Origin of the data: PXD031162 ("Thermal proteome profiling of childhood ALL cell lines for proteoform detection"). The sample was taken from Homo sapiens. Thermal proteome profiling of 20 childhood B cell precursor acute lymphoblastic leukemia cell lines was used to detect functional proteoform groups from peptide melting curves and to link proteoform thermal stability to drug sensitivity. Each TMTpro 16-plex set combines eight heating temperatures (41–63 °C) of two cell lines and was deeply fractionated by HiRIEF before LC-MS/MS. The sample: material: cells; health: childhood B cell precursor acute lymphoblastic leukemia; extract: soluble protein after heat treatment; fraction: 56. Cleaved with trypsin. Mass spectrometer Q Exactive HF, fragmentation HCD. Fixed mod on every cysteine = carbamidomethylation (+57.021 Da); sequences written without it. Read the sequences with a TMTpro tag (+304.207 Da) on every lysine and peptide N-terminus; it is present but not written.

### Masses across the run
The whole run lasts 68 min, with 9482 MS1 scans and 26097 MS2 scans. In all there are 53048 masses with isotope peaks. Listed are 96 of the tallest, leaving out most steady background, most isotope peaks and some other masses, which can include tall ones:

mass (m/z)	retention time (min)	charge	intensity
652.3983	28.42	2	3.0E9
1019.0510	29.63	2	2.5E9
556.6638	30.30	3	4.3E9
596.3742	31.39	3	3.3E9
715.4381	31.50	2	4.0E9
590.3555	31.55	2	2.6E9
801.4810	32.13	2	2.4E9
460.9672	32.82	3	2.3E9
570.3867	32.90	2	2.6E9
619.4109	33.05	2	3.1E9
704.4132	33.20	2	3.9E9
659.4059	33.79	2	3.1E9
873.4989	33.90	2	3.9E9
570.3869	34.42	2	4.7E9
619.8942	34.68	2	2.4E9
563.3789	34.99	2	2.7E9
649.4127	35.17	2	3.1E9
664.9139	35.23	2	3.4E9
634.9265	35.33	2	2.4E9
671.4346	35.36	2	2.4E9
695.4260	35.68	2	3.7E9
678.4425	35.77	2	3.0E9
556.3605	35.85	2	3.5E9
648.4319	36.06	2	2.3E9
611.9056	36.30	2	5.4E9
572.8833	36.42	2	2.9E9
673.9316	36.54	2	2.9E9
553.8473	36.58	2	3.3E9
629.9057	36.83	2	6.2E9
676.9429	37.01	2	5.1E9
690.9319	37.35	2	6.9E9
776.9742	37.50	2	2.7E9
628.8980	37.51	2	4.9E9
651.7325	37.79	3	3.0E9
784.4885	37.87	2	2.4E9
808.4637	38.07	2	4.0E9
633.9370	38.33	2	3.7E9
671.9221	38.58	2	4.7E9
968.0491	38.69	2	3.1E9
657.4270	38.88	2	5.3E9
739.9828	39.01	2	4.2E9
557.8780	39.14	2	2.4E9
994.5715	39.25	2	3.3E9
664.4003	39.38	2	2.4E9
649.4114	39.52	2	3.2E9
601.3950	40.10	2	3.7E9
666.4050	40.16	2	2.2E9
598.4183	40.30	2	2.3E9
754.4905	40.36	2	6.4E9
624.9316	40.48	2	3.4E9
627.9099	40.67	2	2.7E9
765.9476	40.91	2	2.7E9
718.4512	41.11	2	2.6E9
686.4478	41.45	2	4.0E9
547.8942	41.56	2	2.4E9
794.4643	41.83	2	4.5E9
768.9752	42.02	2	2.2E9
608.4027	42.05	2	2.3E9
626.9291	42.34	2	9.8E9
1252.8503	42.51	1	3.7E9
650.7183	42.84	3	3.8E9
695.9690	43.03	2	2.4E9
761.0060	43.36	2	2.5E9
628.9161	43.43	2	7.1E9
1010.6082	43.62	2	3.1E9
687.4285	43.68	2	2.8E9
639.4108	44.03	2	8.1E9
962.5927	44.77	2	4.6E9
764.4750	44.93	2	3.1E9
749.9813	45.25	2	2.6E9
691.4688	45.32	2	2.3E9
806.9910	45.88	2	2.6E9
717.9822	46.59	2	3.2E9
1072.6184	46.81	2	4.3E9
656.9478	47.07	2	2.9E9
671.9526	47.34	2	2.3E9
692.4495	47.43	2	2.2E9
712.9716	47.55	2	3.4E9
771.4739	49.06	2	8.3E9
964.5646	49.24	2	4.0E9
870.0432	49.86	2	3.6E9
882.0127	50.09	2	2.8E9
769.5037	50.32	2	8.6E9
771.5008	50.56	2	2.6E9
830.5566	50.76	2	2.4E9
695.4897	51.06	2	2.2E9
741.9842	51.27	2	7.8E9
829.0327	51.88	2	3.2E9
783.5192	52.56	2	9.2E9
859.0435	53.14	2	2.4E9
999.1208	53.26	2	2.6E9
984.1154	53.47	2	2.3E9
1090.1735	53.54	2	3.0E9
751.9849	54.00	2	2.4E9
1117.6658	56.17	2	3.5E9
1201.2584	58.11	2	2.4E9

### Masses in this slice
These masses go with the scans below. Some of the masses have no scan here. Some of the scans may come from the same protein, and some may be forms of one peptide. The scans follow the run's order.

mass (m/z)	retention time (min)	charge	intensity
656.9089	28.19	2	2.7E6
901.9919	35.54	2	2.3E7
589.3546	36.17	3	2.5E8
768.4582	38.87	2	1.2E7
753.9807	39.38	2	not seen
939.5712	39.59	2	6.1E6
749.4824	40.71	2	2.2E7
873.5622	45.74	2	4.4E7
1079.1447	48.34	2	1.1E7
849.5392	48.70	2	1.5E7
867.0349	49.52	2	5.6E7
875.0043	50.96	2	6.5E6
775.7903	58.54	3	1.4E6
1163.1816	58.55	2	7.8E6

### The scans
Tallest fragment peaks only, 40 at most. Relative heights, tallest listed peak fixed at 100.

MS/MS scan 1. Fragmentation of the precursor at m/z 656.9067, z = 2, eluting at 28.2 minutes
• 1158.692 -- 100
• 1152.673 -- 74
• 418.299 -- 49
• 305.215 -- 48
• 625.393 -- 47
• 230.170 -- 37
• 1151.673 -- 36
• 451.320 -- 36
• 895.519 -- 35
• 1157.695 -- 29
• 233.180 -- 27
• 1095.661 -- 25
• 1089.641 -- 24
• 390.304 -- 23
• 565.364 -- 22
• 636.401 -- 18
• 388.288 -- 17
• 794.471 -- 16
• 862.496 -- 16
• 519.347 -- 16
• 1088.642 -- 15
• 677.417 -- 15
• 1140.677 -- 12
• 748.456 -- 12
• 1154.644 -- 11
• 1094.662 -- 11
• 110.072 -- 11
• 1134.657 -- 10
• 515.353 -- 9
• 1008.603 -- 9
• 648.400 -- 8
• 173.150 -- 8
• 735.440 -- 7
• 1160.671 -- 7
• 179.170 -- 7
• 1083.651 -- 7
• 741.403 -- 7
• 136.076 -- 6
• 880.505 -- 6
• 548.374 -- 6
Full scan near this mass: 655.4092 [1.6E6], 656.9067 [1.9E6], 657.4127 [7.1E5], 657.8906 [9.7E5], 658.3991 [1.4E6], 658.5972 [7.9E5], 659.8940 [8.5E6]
Likeliest peptide: LTGTANK [near certain, 99%]
Fragment assignments: 305.215 intact tag | 390.304 a1 | 418.299 b1 | 451.320 y1 | 519.347 b2 | 548.374 a3 | 565.364 y2 | 636.401 y3 | 648.400 parent-17^2+ | 677.417 b4 | 748.456 b5 | 794.471 y5 | 862.496 b6 | 895.519 y6

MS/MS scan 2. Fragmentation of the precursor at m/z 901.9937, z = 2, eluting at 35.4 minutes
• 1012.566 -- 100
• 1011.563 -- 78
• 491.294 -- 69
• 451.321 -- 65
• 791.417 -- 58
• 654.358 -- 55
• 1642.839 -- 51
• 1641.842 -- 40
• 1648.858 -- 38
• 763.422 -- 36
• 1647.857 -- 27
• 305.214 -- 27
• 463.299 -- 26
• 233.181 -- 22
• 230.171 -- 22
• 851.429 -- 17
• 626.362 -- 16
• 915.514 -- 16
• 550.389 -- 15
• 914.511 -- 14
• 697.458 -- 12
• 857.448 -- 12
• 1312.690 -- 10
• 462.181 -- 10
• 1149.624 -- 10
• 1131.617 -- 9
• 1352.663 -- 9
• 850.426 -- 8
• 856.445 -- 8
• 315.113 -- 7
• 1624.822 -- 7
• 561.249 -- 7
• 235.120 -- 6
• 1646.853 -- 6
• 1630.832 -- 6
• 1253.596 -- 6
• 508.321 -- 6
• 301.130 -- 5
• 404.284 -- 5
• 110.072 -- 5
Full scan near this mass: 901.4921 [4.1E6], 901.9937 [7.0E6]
Likeliest peptide: WYHPGCFVK picked at isotope +1 [near certain, 99%]
Fragment assignments: 110.072 H immonium | 235.120 internal HP | 301.130 internal YH | 305.214 intact tag | 315.113 internal PGC | 451.321 y1 | 462.181 internal PGCF | 463.299 a1 | 491.294 b1 | 550.389 y2 | 561.249 internal PGCFV | 626.362 a2 | 654.358 b2 | 697.458 y3 | 763.422 a3 | 791.417 b3 | 914.511 y5 | 915.514 y5 iso1 | 1011.563 y6 | 1012.566 y6 iso1

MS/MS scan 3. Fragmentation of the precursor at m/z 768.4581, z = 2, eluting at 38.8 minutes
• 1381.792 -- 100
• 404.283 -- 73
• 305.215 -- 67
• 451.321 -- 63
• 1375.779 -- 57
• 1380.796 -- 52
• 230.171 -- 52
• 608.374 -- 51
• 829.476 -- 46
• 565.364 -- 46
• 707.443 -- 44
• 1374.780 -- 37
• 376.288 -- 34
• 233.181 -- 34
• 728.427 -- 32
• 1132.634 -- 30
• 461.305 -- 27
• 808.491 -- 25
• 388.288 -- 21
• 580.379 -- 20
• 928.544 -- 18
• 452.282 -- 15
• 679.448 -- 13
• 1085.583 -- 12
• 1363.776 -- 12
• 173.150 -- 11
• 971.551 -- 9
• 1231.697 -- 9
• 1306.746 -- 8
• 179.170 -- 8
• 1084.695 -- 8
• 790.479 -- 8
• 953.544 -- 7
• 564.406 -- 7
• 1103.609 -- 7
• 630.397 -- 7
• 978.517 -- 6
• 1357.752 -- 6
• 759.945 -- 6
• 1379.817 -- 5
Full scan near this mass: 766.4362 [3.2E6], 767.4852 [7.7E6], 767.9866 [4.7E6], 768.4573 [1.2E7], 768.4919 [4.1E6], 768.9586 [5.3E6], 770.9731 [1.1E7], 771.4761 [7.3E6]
Likeliest peptide: VGFVTYNK [near certain, 99%]
Fragment assignments: 305.215 intact tag | 376.288 a1 | 404.283 b1 | 451.321 y1 | 461.305 b2 | 565.364 y2 | 580.379 a3 | 608.374 b3 | 679.448 a4 | 707.443 b4 | 728.427 y3 | 759.945 parent-17^2+ | 790.479 b5-18 | 808.491 b5 | 829.476 y4 | 928.544 y5 | 953.544 b6-18 | 971.551 b6 | 1132.634 y7

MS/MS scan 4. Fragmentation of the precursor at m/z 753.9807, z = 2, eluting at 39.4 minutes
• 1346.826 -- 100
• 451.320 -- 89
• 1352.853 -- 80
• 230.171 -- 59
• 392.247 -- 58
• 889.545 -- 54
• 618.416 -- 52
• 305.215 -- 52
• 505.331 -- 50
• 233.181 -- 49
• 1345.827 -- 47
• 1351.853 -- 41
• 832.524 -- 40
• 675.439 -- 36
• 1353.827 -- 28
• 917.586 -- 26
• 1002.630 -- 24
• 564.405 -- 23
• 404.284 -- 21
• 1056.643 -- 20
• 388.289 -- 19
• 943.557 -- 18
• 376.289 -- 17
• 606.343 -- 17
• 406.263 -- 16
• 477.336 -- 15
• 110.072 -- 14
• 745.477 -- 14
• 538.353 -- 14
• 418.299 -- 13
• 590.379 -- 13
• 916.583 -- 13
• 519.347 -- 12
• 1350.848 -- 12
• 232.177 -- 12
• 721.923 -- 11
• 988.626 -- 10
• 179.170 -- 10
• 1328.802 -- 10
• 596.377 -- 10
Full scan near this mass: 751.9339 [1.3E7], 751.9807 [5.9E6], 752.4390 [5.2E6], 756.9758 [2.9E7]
Likeliest peptide: SILGPGNIK [near certain, 99%]
Fragment assignments: 305.215 intact tag | 392.247 b1 | 451.320 y1 | 477.336 a2 | 505.331 b2 | 564.405 y2 | 618.416 b3 | 675.439 b4 | 832.524 y5 | 889.545 y6 | 943.557 b7 | 1002.630 y7 | 1056.643 b8

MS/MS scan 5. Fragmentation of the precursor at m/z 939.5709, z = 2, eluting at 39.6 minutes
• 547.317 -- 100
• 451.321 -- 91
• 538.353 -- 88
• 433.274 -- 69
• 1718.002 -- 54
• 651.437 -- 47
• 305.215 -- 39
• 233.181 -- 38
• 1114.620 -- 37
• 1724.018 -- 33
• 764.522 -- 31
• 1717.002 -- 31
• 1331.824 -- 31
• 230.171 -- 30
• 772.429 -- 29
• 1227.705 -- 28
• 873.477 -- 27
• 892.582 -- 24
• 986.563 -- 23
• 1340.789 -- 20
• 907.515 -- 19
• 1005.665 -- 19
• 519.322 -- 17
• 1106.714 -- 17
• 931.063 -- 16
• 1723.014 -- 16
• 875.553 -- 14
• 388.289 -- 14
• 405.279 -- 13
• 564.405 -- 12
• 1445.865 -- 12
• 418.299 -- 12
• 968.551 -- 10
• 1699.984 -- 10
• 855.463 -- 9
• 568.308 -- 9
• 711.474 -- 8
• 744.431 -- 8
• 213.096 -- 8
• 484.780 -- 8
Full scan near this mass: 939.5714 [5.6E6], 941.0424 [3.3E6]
Likeliest peptide: QNPQTLQLISK [near certain, 99%]
Fragment assignments: 305.215 intact tag | 405.279 a1 | 433.274 b1 | 451.321 y1 | 519.322 a2 | 538.353 y2 | 547.317 b2 | 568.308 internal PQTLQ | 651.437 y3 | 744.431 a4 | 764.522 y4 | 772.429 b4 | 855.463 b5-18 | 873.477 b5 | 875.553 y5-17 | 892.582 y5 | 931.063 parent-17^2+ | 968.551 b6-18 | 986.563 b6 | 1005.665 y6 | 1106.714 y7 | 1114.620 b7 | 1227.705 b8 | 1331.824 y9 | 1340.789 b9 | 1445.865 y10

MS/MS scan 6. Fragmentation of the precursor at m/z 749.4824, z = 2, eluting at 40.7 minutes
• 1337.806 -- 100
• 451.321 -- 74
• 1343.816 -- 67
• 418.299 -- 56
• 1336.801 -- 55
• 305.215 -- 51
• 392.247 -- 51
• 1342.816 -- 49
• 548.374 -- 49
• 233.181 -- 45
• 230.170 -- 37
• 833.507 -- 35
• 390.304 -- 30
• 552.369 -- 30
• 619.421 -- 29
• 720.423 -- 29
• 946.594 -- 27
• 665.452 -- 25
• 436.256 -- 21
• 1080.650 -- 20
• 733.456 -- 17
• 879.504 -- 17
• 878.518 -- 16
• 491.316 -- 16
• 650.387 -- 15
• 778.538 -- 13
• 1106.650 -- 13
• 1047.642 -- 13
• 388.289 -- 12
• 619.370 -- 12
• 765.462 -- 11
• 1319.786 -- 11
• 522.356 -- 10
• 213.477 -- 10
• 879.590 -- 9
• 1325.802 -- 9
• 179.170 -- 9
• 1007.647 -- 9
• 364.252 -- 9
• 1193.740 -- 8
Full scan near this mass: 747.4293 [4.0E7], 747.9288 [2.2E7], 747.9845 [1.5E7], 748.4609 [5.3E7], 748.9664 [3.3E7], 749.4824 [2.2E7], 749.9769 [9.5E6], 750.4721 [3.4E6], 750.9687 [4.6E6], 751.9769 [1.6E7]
Likeliest peptide: SVQTLLTK [near certain, 99%]
Fragment assignments: 305.215 intact tag | 364.252 a1 | 392.247 b1 | 451.321 y1 | 491.316 b2 | 552.369 y2 | 619.370 b3 | 665.452 y3 | 720.423 b4 | 778.538 y4 | 833.507 b5 | 879.590 y5 | 946.594 b6 | 1007.647 y6 | 1047.642 b7

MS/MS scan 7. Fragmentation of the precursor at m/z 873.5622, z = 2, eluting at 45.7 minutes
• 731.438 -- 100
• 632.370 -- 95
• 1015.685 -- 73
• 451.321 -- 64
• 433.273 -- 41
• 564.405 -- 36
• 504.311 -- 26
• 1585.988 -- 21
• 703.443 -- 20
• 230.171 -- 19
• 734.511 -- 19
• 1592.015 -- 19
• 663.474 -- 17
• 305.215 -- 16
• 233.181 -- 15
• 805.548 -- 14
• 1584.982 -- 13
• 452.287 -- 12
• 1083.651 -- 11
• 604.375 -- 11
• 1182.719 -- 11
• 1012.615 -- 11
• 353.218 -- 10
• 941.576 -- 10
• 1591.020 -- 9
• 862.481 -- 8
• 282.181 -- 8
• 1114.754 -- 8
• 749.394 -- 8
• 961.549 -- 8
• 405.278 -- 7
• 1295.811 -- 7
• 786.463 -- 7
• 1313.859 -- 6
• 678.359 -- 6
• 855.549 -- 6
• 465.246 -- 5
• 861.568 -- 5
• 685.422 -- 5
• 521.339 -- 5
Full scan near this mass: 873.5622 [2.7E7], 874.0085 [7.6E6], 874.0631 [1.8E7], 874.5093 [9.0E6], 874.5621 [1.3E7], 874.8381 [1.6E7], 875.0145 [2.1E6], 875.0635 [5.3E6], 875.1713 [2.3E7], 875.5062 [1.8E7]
Likeliest peptide: QAQVPLAAVIK [near certain, 99%]
Fragment assignments: 282.181 internal PLA | 305.215 intact tag | 353.218 internal PLAA | 405.278 a1 | 433.273 b1 | 451.321 y1 | 452.287 internal PLAAV | 504.311 b2 | 564.405 y2 | 604.375 a3 | 632.370 b3 | 663.474 y3 | 703.443 a4 | 731.438 b4 | 734.511 y4 | 805.548 y5 | 941.576 b6 | 1012.615 b7 | 1015.685 y7 | 1083.651 b8 | 1114.754 y8 | 1182.719 b9 | 1295.811 b10 | 1313.859 y10

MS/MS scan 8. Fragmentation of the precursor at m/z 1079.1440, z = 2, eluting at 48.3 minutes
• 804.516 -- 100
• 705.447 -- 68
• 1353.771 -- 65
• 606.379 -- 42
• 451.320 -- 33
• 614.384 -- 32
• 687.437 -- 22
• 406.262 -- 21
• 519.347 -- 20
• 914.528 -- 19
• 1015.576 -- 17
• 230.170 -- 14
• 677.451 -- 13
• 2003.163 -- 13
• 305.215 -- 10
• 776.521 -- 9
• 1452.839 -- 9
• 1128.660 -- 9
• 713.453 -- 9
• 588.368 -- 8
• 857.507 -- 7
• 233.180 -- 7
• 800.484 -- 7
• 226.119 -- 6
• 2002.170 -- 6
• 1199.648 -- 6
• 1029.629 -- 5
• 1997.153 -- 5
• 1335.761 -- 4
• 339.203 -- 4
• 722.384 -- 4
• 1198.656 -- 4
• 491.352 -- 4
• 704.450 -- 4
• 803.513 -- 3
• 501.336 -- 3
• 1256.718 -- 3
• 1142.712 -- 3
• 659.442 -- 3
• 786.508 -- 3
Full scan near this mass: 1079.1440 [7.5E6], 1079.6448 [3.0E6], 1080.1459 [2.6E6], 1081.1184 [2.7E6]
Likeliest peptide: TLSVVPQLTGGSVYK [near certain, 99%]
Fragment assignments: 226.119 internal PQ | 305.215 intact tag | 339.203 internal PQL | 406.262 b1 | 451.320 y1 | 491.352 a2 | 501.336 b2-18 | 519.347 b2 | 588.368 b3-18 | 606.379 b3 | 614.384 y2 | 677.451 a4 | 687.437 b4-18 | 705.447 b4 | 713.453 y3 | 776.521 a5 | 786.508 b5-18 | 800.484 y4 | 804.516 b5 | 857.507 y5 | 914.528 y6 | 1015.576 y7 | 1029.629 b7 | 1128.660 y8 | 1142.712 b8 | 1256.718 y9 | 1335.761 y10-18 | 1353.771 y10 | 1452.839 y11

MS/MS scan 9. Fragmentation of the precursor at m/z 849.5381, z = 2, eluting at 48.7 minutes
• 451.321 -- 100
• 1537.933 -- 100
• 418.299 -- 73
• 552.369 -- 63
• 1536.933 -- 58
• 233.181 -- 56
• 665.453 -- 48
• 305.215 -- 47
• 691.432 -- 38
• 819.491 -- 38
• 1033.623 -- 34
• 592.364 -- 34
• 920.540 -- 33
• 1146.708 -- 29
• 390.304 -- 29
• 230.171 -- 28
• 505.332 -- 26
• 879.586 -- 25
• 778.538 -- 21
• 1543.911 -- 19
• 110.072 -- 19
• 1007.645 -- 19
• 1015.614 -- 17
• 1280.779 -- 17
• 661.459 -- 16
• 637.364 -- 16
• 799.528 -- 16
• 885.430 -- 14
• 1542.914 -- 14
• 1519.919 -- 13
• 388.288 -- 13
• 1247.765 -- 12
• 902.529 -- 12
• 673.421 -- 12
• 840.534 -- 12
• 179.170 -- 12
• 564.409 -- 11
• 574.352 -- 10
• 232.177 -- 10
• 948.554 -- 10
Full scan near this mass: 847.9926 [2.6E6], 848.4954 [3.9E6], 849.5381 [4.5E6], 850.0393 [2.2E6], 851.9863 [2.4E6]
Compared with scan 6, the neutral mass is about 200.11 Da heavier. Recurring here: scan 6's y1, y2, y3, y4, y5 and y6. Shifted by that mass: that scan's b1 to 592.364 (b3 here), b2 to 691.432 (b4 here), b3 to 819.491 (b5 here), b4 to 920.540 (b6 here), b5 to 1033.623 (b7 here).
Likeliest peptide: LSSVQTLLTK [near certain, 99%]
Fragment assignments: 305.215 intact tag | 390.304 a1 | 418.299 b1 | 451.321 y1 | 505.332 b2 | 552.369 y2 | 574.352 b3-18 | 592.364 b3 | 665.453 y3 | 673.421 b4-18 | 691.432 b4 | 778.538 y4 | 819.491 b5 | 840.534 parent-18^2+ | 879.586 y5 | 902.529 b6-18 | 920.540 b6 | 1007.645 y6 | 1015.614 b7-18 | 1033.623 b7 | 1146.708 b8 | 1247.765 b9 | 1280.779 y9

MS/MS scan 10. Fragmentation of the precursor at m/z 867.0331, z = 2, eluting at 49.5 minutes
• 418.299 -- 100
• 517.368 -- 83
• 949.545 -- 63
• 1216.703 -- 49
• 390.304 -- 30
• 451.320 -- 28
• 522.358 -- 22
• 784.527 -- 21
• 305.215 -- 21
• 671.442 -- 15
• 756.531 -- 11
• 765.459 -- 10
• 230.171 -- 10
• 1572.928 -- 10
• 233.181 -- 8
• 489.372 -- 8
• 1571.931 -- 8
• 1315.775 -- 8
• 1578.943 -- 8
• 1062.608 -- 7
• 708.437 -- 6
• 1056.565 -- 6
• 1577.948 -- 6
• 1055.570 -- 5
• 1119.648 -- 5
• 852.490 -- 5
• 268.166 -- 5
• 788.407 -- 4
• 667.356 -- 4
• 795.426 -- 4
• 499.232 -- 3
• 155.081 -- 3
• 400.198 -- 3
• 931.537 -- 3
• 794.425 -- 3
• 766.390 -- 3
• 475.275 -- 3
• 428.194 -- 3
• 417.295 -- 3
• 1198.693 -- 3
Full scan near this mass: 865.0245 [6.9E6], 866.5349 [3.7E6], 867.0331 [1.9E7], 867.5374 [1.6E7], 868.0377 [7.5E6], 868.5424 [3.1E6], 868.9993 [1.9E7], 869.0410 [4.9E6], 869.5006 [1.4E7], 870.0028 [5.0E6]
Likeliest peptide: IVPGLPSGWAK [near certain, 99%]
Fragment assignments: 155.081 internal PG | 268.166 internal PGL | 305.215 intact tag | 390.304 a1 | 418.299 b1 | 428.194 internal PSGW | 451.320 y1 | 475.275 y6^2+ | 489.372 a2 | 499.232 internal PSGWA | 517.368 b2 | 522.358 y2 | 671.442 b4 | 708.437 y3 | 756.531 a5 | 765.459 y4 | 784.527 b5 | 852.490 y5 | 931.537 y6-18 | 949.545 y6 | 1119.648 y8 | 1198.693 y9-18 | 1216.703 y9 | 1315.775 y10

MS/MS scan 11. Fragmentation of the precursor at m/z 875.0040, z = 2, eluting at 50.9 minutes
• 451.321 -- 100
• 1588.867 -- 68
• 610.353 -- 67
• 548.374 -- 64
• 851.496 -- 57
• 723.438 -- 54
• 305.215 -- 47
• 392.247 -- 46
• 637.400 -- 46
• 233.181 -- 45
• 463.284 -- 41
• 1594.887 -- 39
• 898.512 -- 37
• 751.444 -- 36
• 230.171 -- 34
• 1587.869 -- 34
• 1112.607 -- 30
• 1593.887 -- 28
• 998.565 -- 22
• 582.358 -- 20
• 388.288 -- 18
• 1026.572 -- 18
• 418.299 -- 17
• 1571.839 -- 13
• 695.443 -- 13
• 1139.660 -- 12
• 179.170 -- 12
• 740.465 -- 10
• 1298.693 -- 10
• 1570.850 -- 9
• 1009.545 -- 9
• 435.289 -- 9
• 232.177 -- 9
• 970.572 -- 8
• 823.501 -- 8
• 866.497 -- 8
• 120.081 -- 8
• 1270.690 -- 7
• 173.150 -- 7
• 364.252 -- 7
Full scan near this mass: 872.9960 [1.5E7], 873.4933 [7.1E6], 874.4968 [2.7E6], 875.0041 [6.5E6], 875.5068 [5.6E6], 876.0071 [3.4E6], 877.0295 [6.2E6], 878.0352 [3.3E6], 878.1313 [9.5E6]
Likeliest peptide: SAFLQFNWK [near certain, 99%]
Fragment assignments: 120.081 F immonium | 305.215 intact tag | 364.252 a1 | 392.247 b1 | 435.289 a2 | 451.321 y1 | 463.284 b2 | 582.358 a3 | 610.353 b3 | 637.400 y2 | 695.443 a4 | 723.438 b4 | 751.444 y3 | 823.501 a5 | 851.496 b5 | 866.497 parent-17^2+ | 898.512 y4 | 970.572 a6 | 998.565 b6 | 1009.545 y5-17 | 1026.572 y5 | 1112.607 b7 | 1139.660 y6 | 1270.690 a8 | 1298.693 b8

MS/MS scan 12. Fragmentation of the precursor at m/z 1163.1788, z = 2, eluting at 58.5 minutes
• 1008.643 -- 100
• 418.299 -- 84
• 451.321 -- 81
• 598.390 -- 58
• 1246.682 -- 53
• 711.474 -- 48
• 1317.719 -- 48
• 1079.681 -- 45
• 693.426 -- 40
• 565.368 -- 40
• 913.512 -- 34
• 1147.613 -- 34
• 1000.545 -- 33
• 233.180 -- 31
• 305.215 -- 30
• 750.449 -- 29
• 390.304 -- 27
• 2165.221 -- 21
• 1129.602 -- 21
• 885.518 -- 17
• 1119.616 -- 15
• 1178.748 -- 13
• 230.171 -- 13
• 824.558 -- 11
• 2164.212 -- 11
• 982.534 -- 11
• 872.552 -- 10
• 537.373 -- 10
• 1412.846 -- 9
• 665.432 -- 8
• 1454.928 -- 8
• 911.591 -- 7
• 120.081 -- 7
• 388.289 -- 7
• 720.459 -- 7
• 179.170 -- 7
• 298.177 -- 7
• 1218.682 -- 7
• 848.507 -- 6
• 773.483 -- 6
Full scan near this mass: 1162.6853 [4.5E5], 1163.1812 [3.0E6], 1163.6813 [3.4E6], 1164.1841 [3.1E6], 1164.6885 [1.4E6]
Likeliest peptide: LFQGYSFVAPSILFK [near certain, 99%]
Fragment assignments: 120.081 F immonium | 298.177 internal PSI | 305.215 intact tag | 390.304 a1 | 418.299 b1 | 451.321 y1 | 537.373 a2 | 565.368 b2 | 598.390 y2 | 665.432 a3 | 693.426 b3 | 711.474 y3 | 750.449 b4 | 824.558 y4 | 885.518 a5 | 911.591 y5 | 913.512 b5 | 982.534 b6-18 | 1000.545 b6 | 1008.643 y6 | 1079.681 y7 | 1119.616 a7 | 1129.602 b7-18 | 1147.613 b7 | 1178.748 y8 | 1218.682 a8 | 1246.682 b8 | 1317.719 b9 | 1412.846 y10

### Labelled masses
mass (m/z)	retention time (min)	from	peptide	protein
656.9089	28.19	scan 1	LTGTANK	PARP1
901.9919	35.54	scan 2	WYHPGCFVK picked at isotope +1	PARP1
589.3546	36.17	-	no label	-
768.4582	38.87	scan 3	VGFVTYNK	SEC24C
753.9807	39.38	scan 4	SILGPGNIK	USP8
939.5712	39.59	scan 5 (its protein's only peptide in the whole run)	QNPQTLQLISK	MED17 (rests on one peptide)
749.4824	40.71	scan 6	SVQTLLTK	SPTAN1
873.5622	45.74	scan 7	QAQVPLAAVIK	SEC24C
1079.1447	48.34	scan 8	TLSVVPQLTGGSVYK	SEC24C
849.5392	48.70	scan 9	LSSVQTLLTK	SPTAN1
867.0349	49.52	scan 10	IVPGLPSGWAK	USP8
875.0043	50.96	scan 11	SAFLQFNWK	SPTAN1
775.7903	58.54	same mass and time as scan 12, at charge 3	LFQGYSFVAPSILFK	RPS6KA5
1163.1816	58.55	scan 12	LFQGYSFVAPSILFK	RPS6KA5

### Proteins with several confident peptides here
- Scans 1 and 2: 2 peptides of Poly [ADP-ribose] polymerase 1 (PARP1, P09874). These scans cover residues 157-165 and 419-425 of its 1014 residues.
- Scans 3, 7 and 8: 3 peptides of Protein transport protein Sec24C (SEC24C, P53992). These scans cover residues 390-400, 547-554 and 708-722 of its 1094 residues.
- Scans 4 and 10: 2 peptides of Ubiquitin carboxyl-terminal hydrolase 8 (USP8, P40818). These scans cover residues 88-96 and 647-657 of its 1118 residues.
- Scans 6, 9 and 11: 3 peptides of Spectrin alpha chain, non-erythrocytic 1 (SPTAN1, Q13813). These scans cover residues 1976-1984 and 2008-2017 of its 2472 residues.